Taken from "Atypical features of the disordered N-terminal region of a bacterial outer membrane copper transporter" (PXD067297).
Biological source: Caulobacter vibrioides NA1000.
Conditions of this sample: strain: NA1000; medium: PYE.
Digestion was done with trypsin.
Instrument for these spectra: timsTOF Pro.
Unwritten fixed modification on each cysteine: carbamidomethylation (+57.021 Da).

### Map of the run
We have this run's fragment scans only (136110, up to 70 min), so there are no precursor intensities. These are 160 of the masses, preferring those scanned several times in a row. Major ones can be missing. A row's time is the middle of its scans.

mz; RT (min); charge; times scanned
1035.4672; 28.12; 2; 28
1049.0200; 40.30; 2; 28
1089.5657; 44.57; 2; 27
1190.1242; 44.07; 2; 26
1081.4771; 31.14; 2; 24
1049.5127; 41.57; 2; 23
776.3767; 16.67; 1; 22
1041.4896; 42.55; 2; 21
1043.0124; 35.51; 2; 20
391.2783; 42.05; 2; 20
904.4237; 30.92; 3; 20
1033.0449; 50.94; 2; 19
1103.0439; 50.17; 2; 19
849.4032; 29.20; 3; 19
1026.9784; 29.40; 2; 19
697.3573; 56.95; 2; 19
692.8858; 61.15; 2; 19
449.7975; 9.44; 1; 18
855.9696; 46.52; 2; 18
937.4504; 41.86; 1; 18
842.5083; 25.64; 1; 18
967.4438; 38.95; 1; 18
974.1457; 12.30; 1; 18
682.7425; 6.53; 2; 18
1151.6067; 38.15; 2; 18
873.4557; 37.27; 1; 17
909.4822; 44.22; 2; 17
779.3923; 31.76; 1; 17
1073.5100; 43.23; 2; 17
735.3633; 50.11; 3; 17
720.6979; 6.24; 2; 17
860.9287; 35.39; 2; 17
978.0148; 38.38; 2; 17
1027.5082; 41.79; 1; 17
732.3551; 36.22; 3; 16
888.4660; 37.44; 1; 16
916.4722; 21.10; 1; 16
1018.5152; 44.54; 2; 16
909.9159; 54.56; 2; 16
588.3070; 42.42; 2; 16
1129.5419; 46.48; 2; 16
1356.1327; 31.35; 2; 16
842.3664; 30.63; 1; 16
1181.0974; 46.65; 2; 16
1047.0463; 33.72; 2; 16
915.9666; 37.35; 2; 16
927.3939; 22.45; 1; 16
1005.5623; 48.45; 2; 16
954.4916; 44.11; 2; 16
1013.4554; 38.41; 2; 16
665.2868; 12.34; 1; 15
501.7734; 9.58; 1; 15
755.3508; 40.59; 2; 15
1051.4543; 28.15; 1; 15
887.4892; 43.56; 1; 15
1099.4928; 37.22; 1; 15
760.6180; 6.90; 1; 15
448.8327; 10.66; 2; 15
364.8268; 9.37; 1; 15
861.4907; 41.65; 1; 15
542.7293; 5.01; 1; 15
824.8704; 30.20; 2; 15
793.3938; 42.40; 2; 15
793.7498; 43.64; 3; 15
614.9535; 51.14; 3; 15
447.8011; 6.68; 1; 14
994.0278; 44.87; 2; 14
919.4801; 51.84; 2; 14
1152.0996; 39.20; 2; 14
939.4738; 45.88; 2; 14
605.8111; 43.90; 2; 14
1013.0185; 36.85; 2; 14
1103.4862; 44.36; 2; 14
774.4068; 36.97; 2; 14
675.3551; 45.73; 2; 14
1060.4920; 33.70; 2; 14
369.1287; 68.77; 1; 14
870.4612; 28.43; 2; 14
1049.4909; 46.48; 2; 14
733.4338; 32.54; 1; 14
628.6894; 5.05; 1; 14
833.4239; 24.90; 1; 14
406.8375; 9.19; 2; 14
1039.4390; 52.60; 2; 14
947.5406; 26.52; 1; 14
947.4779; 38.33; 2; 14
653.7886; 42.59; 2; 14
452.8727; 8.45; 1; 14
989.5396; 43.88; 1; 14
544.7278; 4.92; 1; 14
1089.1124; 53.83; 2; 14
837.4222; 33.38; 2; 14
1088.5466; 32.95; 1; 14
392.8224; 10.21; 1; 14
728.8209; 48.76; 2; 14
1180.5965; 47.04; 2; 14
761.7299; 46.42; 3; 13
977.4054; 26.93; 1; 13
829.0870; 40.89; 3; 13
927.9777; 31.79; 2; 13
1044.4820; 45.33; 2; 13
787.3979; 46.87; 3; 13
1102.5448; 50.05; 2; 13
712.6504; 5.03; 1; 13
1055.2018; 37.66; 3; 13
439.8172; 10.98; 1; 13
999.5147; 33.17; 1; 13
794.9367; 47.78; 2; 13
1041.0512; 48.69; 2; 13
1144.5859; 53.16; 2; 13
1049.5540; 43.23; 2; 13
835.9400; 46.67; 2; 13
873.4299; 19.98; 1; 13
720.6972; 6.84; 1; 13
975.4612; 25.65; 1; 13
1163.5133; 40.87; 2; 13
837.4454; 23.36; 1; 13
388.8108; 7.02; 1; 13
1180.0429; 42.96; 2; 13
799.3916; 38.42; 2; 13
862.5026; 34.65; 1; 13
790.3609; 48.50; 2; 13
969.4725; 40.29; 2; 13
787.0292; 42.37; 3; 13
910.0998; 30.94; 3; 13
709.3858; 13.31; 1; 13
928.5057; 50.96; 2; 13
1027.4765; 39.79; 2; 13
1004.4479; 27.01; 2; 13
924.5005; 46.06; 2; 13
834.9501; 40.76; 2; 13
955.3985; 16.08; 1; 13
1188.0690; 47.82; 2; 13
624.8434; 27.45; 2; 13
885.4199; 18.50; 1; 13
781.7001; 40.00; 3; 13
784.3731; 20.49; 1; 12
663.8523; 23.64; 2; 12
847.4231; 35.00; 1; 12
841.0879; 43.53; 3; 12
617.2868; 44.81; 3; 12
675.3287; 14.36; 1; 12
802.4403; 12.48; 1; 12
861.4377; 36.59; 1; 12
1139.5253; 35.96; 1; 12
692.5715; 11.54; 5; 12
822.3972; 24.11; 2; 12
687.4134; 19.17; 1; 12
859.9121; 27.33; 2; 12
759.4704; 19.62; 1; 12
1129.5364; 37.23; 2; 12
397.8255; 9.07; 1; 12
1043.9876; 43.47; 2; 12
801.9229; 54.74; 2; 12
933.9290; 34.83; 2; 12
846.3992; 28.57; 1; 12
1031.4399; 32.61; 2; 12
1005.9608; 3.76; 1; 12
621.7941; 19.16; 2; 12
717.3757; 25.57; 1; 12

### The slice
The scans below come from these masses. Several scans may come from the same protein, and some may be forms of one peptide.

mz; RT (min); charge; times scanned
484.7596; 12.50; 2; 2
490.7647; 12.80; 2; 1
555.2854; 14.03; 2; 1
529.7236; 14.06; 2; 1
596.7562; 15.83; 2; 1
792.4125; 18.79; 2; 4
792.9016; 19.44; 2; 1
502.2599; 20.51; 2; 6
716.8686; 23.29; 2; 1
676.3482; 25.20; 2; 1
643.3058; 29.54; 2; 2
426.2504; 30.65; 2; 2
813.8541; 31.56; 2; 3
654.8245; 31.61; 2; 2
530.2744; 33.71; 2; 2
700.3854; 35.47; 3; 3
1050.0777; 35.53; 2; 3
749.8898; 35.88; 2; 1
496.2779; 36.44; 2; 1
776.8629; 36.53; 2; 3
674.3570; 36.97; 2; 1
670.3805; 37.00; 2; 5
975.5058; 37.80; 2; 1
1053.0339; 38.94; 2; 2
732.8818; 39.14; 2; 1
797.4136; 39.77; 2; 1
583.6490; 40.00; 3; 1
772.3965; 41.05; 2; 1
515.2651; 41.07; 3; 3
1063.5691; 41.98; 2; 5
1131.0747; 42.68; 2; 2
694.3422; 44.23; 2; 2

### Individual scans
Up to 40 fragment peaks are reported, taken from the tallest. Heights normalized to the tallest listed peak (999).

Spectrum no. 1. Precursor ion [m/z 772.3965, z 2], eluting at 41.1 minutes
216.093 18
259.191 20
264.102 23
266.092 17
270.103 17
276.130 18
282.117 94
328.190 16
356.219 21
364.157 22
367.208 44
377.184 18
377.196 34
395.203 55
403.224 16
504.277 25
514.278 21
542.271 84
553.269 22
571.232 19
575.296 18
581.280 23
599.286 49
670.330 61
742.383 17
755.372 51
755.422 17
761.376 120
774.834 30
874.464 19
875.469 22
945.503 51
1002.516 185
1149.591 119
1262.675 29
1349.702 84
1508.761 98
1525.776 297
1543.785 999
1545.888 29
Rank 1: GHSIFGAIEQTVER, 99%
Protein: Fumarylacetoacetase superfamily protein (CCNA_02614, A0A0H3CB03)
Ions assigned: 282.117: b3, 367.208: a4, 377.196: b4-H2O, 395.203: b4, 403.224: y3, 504.277: y4, 514.278: a5, 542.271: b5, 575.296: y10^2, 581.280: b6-H2O, 599.286: b6, 670.330: b7, 761.376: y6, 874.464: y7, 945.503: y8, 1002.516: y9, 1149.591: y10, 1262.675: y11, 1349.702: y12, 1543.785: parent

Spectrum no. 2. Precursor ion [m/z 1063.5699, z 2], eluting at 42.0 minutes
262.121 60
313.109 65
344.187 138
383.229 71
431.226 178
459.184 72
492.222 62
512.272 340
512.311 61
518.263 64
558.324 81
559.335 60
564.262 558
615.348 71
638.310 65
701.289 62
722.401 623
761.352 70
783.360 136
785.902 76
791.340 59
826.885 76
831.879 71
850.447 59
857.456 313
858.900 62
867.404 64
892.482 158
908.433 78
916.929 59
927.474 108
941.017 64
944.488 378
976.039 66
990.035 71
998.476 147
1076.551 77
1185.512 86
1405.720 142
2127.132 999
Rank 1: VAHGGTVGPGGSVSLGAPLPAPVE, 60%; something unlisted, 40%
Protein: Helix-turn-helix DNA-binding protein RodZ (rodZ, A0A0H3C4V7), if the peptide is right
Ions assigned: 344.187: y3, 512.272: y5, 722.401: y7, 990.035: b23^2, 1076.551: b13

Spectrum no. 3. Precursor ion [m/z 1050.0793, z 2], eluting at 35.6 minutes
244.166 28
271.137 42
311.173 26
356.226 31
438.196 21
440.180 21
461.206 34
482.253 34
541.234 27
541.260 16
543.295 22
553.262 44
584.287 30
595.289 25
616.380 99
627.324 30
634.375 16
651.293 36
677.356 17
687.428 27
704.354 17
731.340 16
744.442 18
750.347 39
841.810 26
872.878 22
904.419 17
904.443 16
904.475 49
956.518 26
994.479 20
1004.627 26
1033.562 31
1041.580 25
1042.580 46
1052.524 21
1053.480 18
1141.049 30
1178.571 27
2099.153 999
Rank 1: AAAGITDTTNQVVIGAPFKPK, 85%; something unlisted, 15%
Protein: Helix-turn-helix DNA-binding protein RodZ (rodZ, A0A0H3C4V7)
Ions assigned: 244.166: y2, 271.137: b4, 616.380: y5, 687.428: y6, 744.442: y7, 1041.580: parent-NH3^2, 2099.153: parent

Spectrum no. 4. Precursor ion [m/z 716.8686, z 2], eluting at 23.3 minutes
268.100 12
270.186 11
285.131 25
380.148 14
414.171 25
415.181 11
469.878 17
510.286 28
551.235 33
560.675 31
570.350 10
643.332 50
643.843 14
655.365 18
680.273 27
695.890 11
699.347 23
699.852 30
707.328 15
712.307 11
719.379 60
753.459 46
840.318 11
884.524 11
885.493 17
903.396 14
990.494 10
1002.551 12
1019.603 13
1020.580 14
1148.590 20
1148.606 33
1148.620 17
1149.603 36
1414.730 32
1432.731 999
Rank 1: FHEHEALSPLPR, 90%
Protein: Fumarylacetoacetase superfamily protein (CCNA_02614, A0A0H3CB03)
Ions assigned: 285.131: b2, 414.171: b3, 510.286: y9^2, 551.235: b4, 643.332: y11^2, 680.273: b5, 753.459: y7, 1002.551: y9-NH3, 1148.606: y10, 1149.603: y10+i, 1432.731: parent

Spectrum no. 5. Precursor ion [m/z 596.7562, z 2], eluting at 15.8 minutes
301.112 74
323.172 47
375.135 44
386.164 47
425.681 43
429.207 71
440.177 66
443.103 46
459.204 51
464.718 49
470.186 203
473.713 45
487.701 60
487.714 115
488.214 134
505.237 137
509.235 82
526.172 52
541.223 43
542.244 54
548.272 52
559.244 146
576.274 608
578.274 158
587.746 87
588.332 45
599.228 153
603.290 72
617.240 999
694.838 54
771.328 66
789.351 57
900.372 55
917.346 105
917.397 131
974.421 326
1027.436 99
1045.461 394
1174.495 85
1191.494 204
Rank 1: FKNDAPDEGAE, 99%
Protein: Helix-turn-helix DNA-binding protein RodZ (rodZ, A0A0H3C4V7)
Ions assigned: 301.112: int. NDA, 386.164: b7-NH3^2, 429.207: int. KNDA, 459.204: b8^2, 470.186: int. PDEGA, 487.714: b9^2, 488.214: b4-NH3, 505.237: b4, 559.244: b5-NH3, 576.274: b5, 587.746: parent-H2O^2, 599.228: y6-H2O, 617.240: y6, 771.328: b7-NH3, 900.372: b8-NH3, 917.346: y9, 917.397: b8, 974.421: b9, 1027.436: b10-H2O, 1045.461: b10

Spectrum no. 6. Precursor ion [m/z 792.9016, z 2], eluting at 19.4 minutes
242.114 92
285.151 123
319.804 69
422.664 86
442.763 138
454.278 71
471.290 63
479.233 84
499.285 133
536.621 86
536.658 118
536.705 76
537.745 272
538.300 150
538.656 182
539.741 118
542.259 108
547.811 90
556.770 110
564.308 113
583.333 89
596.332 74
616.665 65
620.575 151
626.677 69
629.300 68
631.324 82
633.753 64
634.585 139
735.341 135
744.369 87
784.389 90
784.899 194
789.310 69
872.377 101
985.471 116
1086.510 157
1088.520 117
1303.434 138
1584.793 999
Rank 1: VGQTLTINQ(deam)SHGGSGK, 70%; VGQTLTIN(deam)QSHGGSGK, 20%
Protein: ABC-type sulfate transport system, periplasmic component (CCNA_00288, A0A0H3C475)
Ions assigned for the leading candidate: 285.151: b3, 471.290: a5, 499.285: b5, 542.259: y6, 629.300: y7, 784.389: parent-NH3^2, 872.377: y9, 985.471: y10, 1086.510: y11, 1584.793: parent

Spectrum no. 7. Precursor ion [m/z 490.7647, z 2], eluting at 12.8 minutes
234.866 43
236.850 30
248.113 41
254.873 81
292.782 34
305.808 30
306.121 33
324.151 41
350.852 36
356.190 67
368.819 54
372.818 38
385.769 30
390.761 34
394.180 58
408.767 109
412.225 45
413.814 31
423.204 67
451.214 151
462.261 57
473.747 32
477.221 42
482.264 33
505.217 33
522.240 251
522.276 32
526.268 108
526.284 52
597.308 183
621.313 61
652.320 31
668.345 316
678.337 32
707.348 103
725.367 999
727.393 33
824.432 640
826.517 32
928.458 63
Rank 1: GVVGAANHAGK, 99%
Protein: DNA translocase FtsK (ftsK, Q9A262)
Ions assigned: 394.180: int. AANH, 412.225: y4, 462.261: y10^2, 526.268: y5, 597.308: y6, 668.345: y7, 725.367: y8, 824.432: y9

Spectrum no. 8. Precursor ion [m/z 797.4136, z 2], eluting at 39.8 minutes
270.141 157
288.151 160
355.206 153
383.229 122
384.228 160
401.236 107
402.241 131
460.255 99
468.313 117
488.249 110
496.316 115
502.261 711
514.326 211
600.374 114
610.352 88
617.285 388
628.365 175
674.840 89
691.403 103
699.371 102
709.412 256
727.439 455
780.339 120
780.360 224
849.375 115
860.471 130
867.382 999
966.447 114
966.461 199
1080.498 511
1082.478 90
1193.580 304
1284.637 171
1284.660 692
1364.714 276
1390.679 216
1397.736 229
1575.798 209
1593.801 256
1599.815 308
Rank 1: SVTLLNVSYDPTRE, 99%
Protein: ABC-type sulfate transport system, periplasmic component (CCNA_00288, A0A0H3C475)
Ions assigned: 270.141: b3-H2O, 288.151: b3, 355.206: int. PTR, 383.229: b4-H2O, 401.236: b4, 496.316: b5-H2O, 502.261: y4, 514.326: b5, 600.374: a6, 610.352: b6-H2O, 617.285: y5, 628.365: b6, 709.412: b7-H2O, 727.439: b7, 780.360: y6, 849.375: y7-H2O, 867.382: y7, 966.447: y8, 1080.498: y9, 1193.580: y10, 1390.679: y12-NH3, 1593.801: parent

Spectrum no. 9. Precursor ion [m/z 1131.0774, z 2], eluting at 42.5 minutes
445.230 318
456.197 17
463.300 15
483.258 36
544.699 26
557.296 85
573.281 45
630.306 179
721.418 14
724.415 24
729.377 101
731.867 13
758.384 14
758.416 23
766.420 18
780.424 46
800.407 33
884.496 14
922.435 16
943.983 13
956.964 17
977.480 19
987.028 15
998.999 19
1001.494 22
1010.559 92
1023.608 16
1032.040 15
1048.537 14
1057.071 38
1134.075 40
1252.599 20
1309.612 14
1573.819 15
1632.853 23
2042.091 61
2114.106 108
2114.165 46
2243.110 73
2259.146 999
Rank 1: LHLVADADTDEAPIAVGQPSLE, 90%
Protein: Helix-turn-helix DNA-binding protein RodZ (rodZ, A0A0H3C4V7)
Ions assigned: 445.230: y4, 463.300: b4, 573.281: y5, 630.306: y6, 729.377: y7, 800.407: y8, 1010.559: y10, 1048.537: b21-H2O^2, 2114.106: b21

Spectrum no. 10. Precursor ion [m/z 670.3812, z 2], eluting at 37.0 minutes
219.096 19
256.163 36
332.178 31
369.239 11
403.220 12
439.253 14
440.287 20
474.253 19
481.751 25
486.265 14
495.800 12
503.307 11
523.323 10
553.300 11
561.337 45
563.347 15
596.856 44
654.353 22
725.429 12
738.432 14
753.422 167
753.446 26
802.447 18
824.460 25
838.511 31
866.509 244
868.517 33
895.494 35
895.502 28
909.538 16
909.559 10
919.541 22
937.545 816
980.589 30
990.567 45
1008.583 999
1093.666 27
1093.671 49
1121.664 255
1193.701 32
Rank 1: TVERPAVIAAIAE, 99%
Protein: Transcription elongation factor GreA (greA, B8H1V7)
Ions assigned: 219.096: y2, 256.163: int. IAA, 332.178: y3, 403.220: y4, 474.253: y5, 486.265: b4, 523.323: int. PAVIAA, 561.337: b11^2, 596.856: b12^2, 654.353: b6, 725.429: a7, 753.422: b7, 838.511: a8, 866.509: b8, 919.541: b9-H2O, 937.545: b9, 980.589: a10, 990.567: b10-H2O, 1008.583: b10, 1093.671: a11, 1121.664: b11

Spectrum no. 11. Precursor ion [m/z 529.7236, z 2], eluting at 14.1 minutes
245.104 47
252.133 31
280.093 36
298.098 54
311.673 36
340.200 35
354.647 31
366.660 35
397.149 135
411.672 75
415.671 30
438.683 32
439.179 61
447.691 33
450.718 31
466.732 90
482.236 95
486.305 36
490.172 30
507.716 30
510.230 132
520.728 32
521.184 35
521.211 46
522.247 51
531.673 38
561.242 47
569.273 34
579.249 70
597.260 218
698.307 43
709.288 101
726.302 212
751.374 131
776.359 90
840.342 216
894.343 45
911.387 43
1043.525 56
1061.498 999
Rank 1: SHGDLSENAE, 99%
Protein: Transcription elongation factor GreA (greA, B8H1V7)
Ions assigned: 354.647: b7-H2O^2, 397.149: b4, 411.672: b8-H2O^2, 447.691: b9-NH3^2, 482.236: a5, 510.230: b5, 521.211: parent-NH3^2, 579.249: b6-H2O, 597.260: b6, 698.307: a7, 726.302: b7, 840.342: b8, 894.343: b9-NH3, 911.387: b9

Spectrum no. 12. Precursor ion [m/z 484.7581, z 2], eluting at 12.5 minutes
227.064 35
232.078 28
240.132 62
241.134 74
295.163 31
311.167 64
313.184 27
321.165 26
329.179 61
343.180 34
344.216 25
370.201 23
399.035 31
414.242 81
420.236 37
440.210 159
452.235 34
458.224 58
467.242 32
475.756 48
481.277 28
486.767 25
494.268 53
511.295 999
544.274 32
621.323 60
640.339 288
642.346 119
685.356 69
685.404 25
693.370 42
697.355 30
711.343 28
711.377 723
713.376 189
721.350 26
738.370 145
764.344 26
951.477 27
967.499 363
Rank 1: EKAEPAAPR, 99%
Protein: DNA translocase FtsK (ftsK, Q9A262)
Ions assigned: 240.132: b2-H2O, 311.167: b3-H2O, 329.179: b3, 414.242: y4, 420.236: y8^2, 440.210: b4-H2O, 458.224: b4, 475.756: parent-H2O^2, 494.268: y5-NH3, 511.295: y5, 640.339: y6, 693.370: y7-H2O, 697.355: b7, 711.377: y7

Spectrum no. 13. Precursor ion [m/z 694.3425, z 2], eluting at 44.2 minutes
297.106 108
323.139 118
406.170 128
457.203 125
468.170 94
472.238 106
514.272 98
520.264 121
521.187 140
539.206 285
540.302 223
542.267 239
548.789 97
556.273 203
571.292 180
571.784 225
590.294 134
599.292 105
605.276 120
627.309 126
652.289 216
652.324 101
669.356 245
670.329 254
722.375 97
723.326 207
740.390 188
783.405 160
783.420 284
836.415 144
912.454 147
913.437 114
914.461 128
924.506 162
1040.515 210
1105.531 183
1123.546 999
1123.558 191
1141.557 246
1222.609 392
Against scan 1, this peptide measures about 156.11 Da lighter. The peaks in common include that scan's b5, b6 and b7. Moved by the same mass: that scan's y6 to 605.276 (y5 here).
Rank 1: GHSIFGAIEQTVE, 99%
Protein: Fumarylacetoacetase superfamily protein (CCNA_02614, A0A0H3CB03)
Ions assigned: 472.238: int. IEQT, 514.272: a5, 542.267: b5, 571.292: b11^2, 599.292: b6, 605.276: y5, 652.324: b7-H2O, 670.329: b7, 783.420: b8, 912.454: b9, 1040.515: b10, 1123.558: b11-H2O, 1141.557: b11, 1222.609: b12-H2O

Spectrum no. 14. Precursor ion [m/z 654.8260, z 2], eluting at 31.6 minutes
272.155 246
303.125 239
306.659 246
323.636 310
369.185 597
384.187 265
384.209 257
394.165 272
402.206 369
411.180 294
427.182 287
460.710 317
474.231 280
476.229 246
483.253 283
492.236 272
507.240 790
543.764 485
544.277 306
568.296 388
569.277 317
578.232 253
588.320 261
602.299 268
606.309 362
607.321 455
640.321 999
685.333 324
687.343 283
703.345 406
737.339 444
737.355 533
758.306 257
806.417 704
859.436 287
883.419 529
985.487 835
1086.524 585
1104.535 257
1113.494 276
Rank 1: SLCAGTIVGSGTVS, 90%
Protein: Fumarylacetoacetase superfamily protein (CCNA_02614, A0A0H3CB03)
Ions assigned: 507.240: y6, 606.309: y7, 685.333: b7-H2O, 703.345: b7, 859.436: b9, 1086.524: b12-H2O, 1104.535: b12

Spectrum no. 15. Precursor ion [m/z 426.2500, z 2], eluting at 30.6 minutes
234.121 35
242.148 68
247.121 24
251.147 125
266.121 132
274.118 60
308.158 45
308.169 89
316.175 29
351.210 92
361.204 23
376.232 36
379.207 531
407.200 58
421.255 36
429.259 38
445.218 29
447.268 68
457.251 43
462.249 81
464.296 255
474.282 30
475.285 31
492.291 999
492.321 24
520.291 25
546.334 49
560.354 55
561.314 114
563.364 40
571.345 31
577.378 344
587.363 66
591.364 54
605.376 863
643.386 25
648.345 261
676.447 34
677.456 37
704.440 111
Rank 1: LHGALLVE, 98%
Protein: Fumarylacetoacetase superfamily protein (CCNA_02614, A0A0H3CB03)
Ions assigned: 242.148: int. GAL, 251.147: b2, 266.121: int. HGA, 308.169: b3, 351.210: a4, 361.204: b4-H2O, 379.207: b4, 464.296: a5, 474.282: b5-H2O, 492.291: b5, 577.378: a6, 587.363: b6-H2O, 605.376: b6, 676.447: a7, 704.440: b7

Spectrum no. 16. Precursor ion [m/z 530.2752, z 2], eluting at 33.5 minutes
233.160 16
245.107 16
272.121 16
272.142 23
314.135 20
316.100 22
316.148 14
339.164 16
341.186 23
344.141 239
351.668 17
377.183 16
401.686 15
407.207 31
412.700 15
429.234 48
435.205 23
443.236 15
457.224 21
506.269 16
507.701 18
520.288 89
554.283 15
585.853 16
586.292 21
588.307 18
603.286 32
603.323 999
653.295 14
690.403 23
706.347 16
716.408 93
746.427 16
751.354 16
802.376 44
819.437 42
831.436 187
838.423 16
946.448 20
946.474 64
Rank 1: LDDLPSRPF, 99%
Protein: Helix-turn-helix DNA-binding protein RodZ (rodZ, A0A0H3C4V7)
Ions assigned: 316.148: a3, 344.141: b3, 429.234: a4, 457.224: b4, 506.269: y4, 554.283: b5, 586.292: y5-NH3, 603.323: y5, 716.408: y6, 831.436: y7, 946.474: y8

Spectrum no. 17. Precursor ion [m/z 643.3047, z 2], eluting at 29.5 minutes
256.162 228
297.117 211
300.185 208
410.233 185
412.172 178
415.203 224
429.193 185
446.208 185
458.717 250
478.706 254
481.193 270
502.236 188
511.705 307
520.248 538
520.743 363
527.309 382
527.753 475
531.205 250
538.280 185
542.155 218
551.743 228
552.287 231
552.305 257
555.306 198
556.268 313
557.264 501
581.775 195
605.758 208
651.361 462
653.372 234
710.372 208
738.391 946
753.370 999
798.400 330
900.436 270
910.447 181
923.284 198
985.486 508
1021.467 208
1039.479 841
Rank 1: LHGPFVSDGEVE, 70%; something unlisted, 30%
Protein: DNA translocase FtsK (ftsK, Q9A262), if the peptide is right
Ions assigned: 520.248: b10^2, 552.287: b5, 651.361: b6, 738.391: b7, 910.447: b9, 1021.467: b10-H2O, 1039.479: b10

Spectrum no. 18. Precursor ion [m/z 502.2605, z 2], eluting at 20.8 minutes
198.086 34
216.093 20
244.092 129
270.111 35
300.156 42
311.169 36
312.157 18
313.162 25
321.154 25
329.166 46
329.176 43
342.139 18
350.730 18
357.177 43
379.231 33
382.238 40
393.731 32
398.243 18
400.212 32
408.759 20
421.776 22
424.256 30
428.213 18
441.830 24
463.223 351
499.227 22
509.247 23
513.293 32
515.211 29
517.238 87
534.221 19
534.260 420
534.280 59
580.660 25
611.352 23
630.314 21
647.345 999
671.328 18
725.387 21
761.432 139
Rank 1: GDALLASNSR, 85%; something unlisted, 15%
Protein: Oxidoreductase (CCNA_01178, A0A0H3C6N8)
Ions assigned: 244.092: b3, 300.156: int. DAL, 357.177: b4, 463.223: y4, 517.238: y5-NH3, 534.260: y5, 630.314: y6-NH3, 647.345: y6

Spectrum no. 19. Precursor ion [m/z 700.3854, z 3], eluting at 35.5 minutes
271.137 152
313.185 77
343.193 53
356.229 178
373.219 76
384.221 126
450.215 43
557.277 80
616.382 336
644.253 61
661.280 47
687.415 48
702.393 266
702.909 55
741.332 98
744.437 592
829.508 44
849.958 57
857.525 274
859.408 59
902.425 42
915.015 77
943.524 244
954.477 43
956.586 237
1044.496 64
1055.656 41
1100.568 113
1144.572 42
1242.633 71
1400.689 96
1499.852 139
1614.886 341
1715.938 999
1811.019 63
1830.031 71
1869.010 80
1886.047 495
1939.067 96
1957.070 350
The same neutral mass as scan 3, in a different charge state and at about the same time. The peaks in common include that scan's b4, y5, y6 and y7.
Rank 1: AAAGITDTTNQVVIGAPFKPK, 99%
Protein: Helix-turn-helix DNA-binding protein RodZ (rodZ, A0A0H3C4V7)
Ions assigned: 271.137: b4, 313.185: int. AAGI, 356.229: a5, 384.221: b5, 616.382: y5, 687.415: y6, 744.437: y7, 849.958: y16-NH3^2, 857.525: y8, 915.015: y17^2, 943.524: y18^2, 956.586: y9, 1044.496: b11, 1055.656: y10, 1242.633: b13, 1499.852: y14, 1614.886: y15, 1715.938: y16, 1811.019: y17-H2O, 1869.010: y18-NH3, 1886.047: y18, 1939.067: y19-H2O, 1957.070: y19

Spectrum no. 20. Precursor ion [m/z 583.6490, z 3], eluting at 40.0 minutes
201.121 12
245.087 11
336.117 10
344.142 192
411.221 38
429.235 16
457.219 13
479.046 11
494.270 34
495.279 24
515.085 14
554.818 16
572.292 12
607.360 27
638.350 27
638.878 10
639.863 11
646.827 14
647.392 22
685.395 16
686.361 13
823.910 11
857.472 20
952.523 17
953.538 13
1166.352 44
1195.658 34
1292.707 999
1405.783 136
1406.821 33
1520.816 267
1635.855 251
Compared with scan 16, the neutral mass is about 689.39 Da heavier. Recurring here: scan 16's b3. Shifted by that mass: scan 16's y4 to 1195.658 (y10 here), y5 to 1292.707 (y11 here), y6 to 1405.783 (y12 here), y7 to 1520.816 (y13 here), y8 to 1635.855 (y14 here).
Rank 1: LDDLPSRPFTIGYVR, 99%
Protein: Helix-turn-helix DNA-binding protein RodZ (rodZ, A0A0H3C4V7)
Ions assigned: 201.121: a2, 344.142: b3, 494.270: y4, 554.818: y9^2, 607.360: y5, 638.350: y11-NH3^2, 686.361: int. PSRPFT, 952.523: y8, 1195.658: y10, 1292.707: y11, 1405.783: y12, 1520.816: y13, 1635.855: y14

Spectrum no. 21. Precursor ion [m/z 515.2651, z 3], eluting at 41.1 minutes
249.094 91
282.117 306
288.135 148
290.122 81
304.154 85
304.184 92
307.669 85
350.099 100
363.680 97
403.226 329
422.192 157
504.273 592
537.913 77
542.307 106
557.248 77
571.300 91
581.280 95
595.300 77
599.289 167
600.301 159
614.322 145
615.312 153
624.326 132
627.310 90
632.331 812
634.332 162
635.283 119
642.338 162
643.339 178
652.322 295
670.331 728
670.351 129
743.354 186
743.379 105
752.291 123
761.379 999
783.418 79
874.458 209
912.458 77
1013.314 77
The same neutral mass as scan 1, at another charge and at about the same time. Recurring here: that scan's b3, b6, b7, y3, y4, y6 and y7.
Rank 1: GHSIFGAIEQTVER, 99%
Protein: Fumarylacetoacetase superfamily protein (CCNA_02614, A0A0H3CB03)
Ions assigned: 282.117: b3, 304.154: y2, 307.669: y5-H2O^2, 403.226: y3, 504.273: y4, 581.280: b6-H2O, 599.289: b6, 614.322: y5-H2O, 615.312: y5-NH3, 632.331: y5, 652.322: b7-H2O, 670.331: b7, 743.354: y6-H2O, 761.379: y6, 783.418: b8, 874.458: y7, 912.458: b9

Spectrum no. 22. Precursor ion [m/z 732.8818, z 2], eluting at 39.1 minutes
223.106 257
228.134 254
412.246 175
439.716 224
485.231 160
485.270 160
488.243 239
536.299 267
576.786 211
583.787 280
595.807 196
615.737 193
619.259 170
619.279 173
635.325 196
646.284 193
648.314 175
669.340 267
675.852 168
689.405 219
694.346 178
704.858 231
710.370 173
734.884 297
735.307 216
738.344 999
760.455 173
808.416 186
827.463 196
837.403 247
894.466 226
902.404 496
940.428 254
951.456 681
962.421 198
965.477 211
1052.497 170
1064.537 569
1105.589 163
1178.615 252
Rank 1: SVTLLNVSYDPTR, 90%
Protein: ABC-type sulfate transport system, periplasmic component (CCNA_00288, A0A0H3C475)
Ions assigned: 488.243: y4, 738.344: y6, 837.403: y7, 951.456: y8, 1064.537: y9

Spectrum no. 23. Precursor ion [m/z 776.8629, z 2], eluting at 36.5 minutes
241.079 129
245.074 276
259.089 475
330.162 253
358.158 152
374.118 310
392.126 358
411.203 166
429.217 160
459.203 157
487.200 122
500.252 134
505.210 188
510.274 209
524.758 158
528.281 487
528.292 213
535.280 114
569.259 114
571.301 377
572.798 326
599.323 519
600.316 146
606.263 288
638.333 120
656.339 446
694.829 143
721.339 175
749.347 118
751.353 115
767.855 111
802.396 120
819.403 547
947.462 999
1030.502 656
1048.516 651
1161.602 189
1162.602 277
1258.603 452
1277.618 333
Rank 1: VPMTVAGYQTLDEE, 98%
Protein: Transcription elongation factor GreA (greA, B8H1V7)
Ions assigned: 245.074: int. DE, 259.089: y2-H2O, 358.158: int. LDE, 374.118: y3-H2O, 392.126: y3, 411.203: b4-H2O, 429.217: b4, 459.203: int. TLDE, 487.200: y4-H2O, 500.252: int. PMTVA, 505.210: y4, 510.274: b5-H2O, 528.281: b5, 599.323: b6, 606.263: y5, 638.333: b7-H2O, 656.339: b7, 767.855: parent-H2O^2, 819.403: b8, 947.462: b9, 1030.502: b10-H2O, 1048.516: b10, 1161.602: b11, 1258.603: b12-H2O

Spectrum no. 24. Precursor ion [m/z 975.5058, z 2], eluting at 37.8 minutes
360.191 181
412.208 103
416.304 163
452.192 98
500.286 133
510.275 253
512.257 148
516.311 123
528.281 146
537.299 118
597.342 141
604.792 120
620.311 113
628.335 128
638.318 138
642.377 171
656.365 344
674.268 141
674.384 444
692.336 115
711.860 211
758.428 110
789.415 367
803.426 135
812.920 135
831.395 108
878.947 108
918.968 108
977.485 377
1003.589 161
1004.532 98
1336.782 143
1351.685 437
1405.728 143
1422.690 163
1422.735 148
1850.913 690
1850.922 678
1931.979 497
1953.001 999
Rank 1: VPMTVAGYQTLDEELKR, 90%
Protein: Transcription elongation factor GreA (greA, B8H1V7)
Ions assigned: 416.304: y3, 510.275: b5-H2O, 528.281: b5, 656.365: y5-H2O, 674.384: y5, 711.860: y12^2, 789.415: y6, 1351.685: y11, 1422.735: y12, 1850.922: y16

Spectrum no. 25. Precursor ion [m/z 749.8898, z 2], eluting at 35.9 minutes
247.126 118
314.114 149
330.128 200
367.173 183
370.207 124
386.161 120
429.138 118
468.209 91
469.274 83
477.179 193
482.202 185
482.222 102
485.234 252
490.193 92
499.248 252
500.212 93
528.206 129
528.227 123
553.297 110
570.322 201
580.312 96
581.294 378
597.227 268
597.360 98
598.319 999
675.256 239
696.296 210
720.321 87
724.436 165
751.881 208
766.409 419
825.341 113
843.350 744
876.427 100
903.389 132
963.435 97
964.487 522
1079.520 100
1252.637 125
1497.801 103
Rank 1: AAIGQAIVGQDEVVE, 45%; something unlisted, 55%
Protein: AAA-family ATPase (CCNA_02917, A0A0H3CBU4), if the peptide is right
Ions assigned: 247.126: y2, 724.436: b8, 1252.637: b13

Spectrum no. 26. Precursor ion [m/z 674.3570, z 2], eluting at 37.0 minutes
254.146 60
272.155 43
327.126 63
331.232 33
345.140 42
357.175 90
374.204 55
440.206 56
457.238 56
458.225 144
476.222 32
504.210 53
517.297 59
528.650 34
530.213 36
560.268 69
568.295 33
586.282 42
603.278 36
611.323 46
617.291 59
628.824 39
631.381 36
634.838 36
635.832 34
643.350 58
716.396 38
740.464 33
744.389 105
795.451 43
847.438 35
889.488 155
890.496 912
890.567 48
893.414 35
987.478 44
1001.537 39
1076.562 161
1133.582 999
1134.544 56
Rank 1: TIGGEPYIADLAK, 90%
Protein: DNA translocase FtsK (ftsK, Q9A262)
Ions assigned: 331.232: y3, 357.175: int. IGGE, 374.204: int. PYI, 458.225: b5, 517.297: y5, 560.268: int. PYIAD, 890.496: y8, 1001.537: y9-H2O, 1076.562: y10, 1133.582: y11

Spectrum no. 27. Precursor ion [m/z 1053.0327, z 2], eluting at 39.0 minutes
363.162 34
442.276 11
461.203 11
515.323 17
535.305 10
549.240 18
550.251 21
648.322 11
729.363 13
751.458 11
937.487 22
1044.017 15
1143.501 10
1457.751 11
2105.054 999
Rank 1: AYQWVDGSAYVNHVQLVR, 90%
Protein: Fumarylacetoacetase superfamily protein (CCNA_02614, A0A0H3CB03)
Ions assigned: 363.162: b3, 515.323: y4, 549.240: b4, 648.322: b5, 751.458: y6, 1044.017: parent-H2O^2, 1457.751: y13, 2105.054: parent

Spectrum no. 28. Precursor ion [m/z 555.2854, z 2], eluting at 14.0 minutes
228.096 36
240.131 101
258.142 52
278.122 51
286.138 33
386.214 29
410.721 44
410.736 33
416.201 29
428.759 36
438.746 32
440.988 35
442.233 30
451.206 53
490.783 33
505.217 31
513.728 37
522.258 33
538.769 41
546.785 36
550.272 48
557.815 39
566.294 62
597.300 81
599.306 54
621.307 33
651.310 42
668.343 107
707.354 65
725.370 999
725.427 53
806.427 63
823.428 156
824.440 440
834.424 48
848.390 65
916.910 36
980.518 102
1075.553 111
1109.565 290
Against scan 7, this peptide measures about 129.04 Da heavier. Shared peaks include that scan's y6, y7, y8 and y9.
Rank 1: EGVVGAANHAGK, 90%
Protein: DNA translocase FtsK (ftsK, Q9A262)
Ions assigned: 258.142: a3, 286.138: b3, 442.233: b5, 546.785: parent-NH3^2, 566.294: b7-H2O, 597.300: y6, 651.310: y7-NH3, 668.343: y7, 725.370: y8, 824.440: y9, 980.518: y11, 1109.565: parent

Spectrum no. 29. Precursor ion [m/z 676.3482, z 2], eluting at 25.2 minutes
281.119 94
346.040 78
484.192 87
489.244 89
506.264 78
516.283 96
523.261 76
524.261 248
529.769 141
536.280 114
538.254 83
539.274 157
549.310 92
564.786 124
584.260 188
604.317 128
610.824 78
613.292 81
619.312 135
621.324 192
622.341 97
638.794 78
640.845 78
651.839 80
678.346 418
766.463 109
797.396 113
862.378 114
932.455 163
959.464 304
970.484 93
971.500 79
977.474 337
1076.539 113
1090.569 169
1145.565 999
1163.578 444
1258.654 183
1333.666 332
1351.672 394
Rank 1: VAHGGTVGPGGSVSLG, 80%; something unlisted, 20%
Protein: Helix-turn-helix DNA-binding protein RodZ (rodZ, A0A0H3C4V7), if the peptide is right
Ions assigned: 489.244: b12^2, 523.261: b6, 529.769: b13-H2O^2, 604.317: b7-H2O, 622.341: b7, 959.464: b12-H2O, 977.474: b12, 1076.539: b13, 1145.565: b14-H2O, 1163.578: b14, 1258.654: b15-H2O

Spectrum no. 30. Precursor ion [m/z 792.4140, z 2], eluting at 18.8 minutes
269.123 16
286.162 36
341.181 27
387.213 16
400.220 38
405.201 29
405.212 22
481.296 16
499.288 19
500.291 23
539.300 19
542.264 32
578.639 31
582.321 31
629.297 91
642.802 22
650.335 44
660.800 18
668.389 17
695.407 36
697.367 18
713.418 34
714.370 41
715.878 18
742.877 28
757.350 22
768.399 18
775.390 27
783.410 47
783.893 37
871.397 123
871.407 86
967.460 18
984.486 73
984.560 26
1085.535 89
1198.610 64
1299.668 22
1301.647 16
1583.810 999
Rank 1: VGQTLTINQSHGGSGK, 99%
Protein: ABC-type sulfate transport system, periplasmic component (CCNA_00288, A0A0H3C475)
Ions assigned: 400.220: int. GQTL, 405.212: y5, 499.288: b5, 542.264: y6, 582.321: b6-H2O, 629.297: y7, 650.335: y13^2, 695.407: b7-H2O, 713.418: b7, 714.370: y14^2, 742.877: y15^2, 757.350: y8, 783.410: parent-H2O^2, 783.893: parent-NH3^2, 871.397: y9, 967.460: y10-NH3, 984.486: y10, 1085.535: y11, 1198.610: y12, 1299.668: y13, 1583.810: parent

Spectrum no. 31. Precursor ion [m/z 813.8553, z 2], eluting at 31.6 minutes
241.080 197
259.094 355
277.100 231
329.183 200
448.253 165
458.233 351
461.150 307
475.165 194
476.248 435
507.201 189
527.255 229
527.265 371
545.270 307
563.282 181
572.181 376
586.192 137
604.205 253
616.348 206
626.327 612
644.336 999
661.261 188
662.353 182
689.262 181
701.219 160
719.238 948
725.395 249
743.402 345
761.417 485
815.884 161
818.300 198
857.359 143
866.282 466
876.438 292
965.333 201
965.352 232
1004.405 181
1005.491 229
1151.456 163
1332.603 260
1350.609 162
Rank 1: FGATVSVVDEDTEEE, 99%
Protein: Transcription elongation factor GreA (greA, B8H1V7)
Ions assigned: 259.094: y2-H2O, 277.100: y2, 329.183: int. GATV, 448.253: a5, 458.233: b5-H2O, 461.150: int. DEDT, 475.165: int. EDTE, 476.248: b5, 507.201: y4, 545.270: b6-H2O, 563.282: b6, 604.205: y5-H2O, 644.336: b7-H2O, 662.353: b7, 743.402: b8-H2O, 761.417: b8, 866.282: y7, 876.438: b9, 965.352: y8, 1005.491: b10, 1151.456: y10, 1332.603: b13-H2O, 1350.609: b13

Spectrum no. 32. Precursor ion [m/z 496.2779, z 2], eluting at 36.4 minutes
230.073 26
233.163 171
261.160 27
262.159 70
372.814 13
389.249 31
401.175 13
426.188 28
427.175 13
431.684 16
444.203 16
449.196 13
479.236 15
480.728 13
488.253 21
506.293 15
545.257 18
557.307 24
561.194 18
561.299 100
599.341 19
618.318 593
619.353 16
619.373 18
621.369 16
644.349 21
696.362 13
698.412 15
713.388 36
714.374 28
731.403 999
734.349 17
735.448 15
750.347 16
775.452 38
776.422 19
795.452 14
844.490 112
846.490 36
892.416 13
Rank 1: FLLGGDTIR, 99%
Protein: Fumarylacetoacetase superfamily protein (CCNA_02614, A0A0H3CB03)
Ions assigned: 233.163: a2, 261.160: b2, 389.249: y3, 561.299: y5, 618.318: y6, 713.388: y7-H2O, 714.374: y7-NH3, 731.403: y7, 844.490: y8

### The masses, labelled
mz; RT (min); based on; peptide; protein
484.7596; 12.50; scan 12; EKAEPAAPR; ftsK
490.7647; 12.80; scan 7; GVVGAANHAGK; ftsK
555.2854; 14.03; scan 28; EGVVGAANHAGK; ftsK
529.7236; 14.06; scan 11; SHGDLSENAE; greA
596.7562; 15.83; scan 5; FKNDAPDEGAE; rodZ
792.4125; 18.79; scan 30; VGQTLTINQSHGGSGK; ABC-type sulfate transport system, periplasmic component (A0A0H3C475)
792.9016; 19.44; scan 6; VGQTLTINQ(deam)SHGGSGK (site uncertain); ABC-type sulfate transport system, periplasmic component (A0A0H3C475)
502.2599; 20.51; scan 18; GDALLASNSR; Oxidoreductase (A0A0H3C6N8)
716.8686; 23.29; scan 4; FHEHEALSPLPR; Fumarylacetoacetase superfamily protein (A0A0H3CB03)
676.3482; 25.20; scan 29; VAHGGTVGPGGSVSLG (uncertain); rodZ, if the peptide is right
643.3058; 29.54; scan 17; LHGPFVSDGEVE (uncertain); ftsK, if the peptide is right
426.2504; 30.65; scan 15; LHGALLVE; Fumarylacetoacetase superfamily protein (A0A0H3CB03)
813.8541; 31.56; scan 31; FGATVSVVDEDTEEE; greA
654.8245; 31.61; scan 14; SLCAGTIVGSGTVS; Fumarylacetoacetase superfamily protein (A0A0H3CB03)
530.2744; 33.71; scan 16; LDDLPSRPF; rodZ
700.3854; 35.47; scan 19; AAAGITDTTNQVVIGAPFKPK; rodZ
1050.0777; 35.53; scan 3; AAAGITDTTNQVVIGAPFKPK; rodZ
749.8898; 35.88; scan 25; AAIGQAIVGQDEVVE (only a guess); AAA-family ATPase (A0A0H3CBU4), if the peptide is right
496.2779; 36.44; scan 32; FLLGGDTIR; Fumarylacetoacetase superfamily protein (A0A0H3CB03)
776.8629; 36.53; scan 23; VPMTVAGYQTLDEE; greA
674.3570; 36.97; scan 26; TIGGEPYIADLAK; ftsK
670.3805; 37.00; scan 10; TVERPAVIAAIAE; greA
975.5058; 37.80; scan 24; VPMTVAGYQTLDEELKR; greA
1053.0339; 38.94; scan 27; AYQWVDGSAYVNHVQLVR; Fumarylacetoacetase superfamily protein (A0A0H3CB03)
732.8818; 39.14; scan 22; SVTLLNVSYDPTR; ABC-type sulfate transport system, periplasmic component (A0A0H3C475)
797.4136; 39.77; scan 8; SVTLLNVSYDPTRE; ABC-type sulfate transport system, periplasmic component (A0A0H3C475)
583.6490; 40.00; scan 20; LDDLPSRPFTIGYVR; rodZ
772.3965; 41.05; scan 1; GHSIFGAIEQTVER; Fumarylacetoacetase superfamily protein (A0A0H3CB03)
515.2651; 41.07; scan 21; GHSIFGAIEQTVER; Fumarylacetoacetase superfamily protein (A0A0H3CB03)
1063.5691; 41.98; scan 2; VAHGGTVGPGGSVSLGAPLPAPVE (uncertain); rodZ, if the peptide is right
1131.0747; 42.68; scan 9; LHLVADADTDEAPIAVGQPSLE; rodZ
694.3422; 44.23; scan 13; GHSIFGAIEQTVE; Fumarylacetoacetase superfamily protein (A0A0H3CB03)

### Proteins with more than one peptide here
- Scans 1, 4, 13, 14, 15, 21, 27 and 32: 7 peptides of Fumarylacetoacetase superfamily protein (CCNA_02614, A0A0H3CB03). These scans cover residues 65-94, 214-221, 252-265, 305-313 and 321-334 of its 335 residues.
- Scans 3, 5, 9, 16, 19 and 20: 5 peptides of Helix-turn-helix DNA-binding protein RodZ (rodZ, A0A0H3C4V7). These scans cover residues 11-32, 74-88, 105-115 and 232-252 of its 354 residues. Scans 2 and 29 may belong here too.
- Scans 6, 8, 22 and 30: 3 peptides of ABC-type sulfate transport system, periplasmic component (CCNA_00288, A0A0H3C475). These scans cover residues 40-53 and 70-85 of its 349 residues.
- Scans 7, 12, 26 and 28: 4 peptides of DNA translocase FtsK (ftsK, Q9A262). These scans cover residues 232-240, 453-465 and 797-808 of its 819 residues. Scan 17 may belong here too.
- Scans 10, 11, 23, 24 and 31: 5 peptides of Transcription elongation factor GreA (greA, B8H1V7). These scans cover residues 4-20, 23-35, 38-47 and 87-101 of its 157 residues.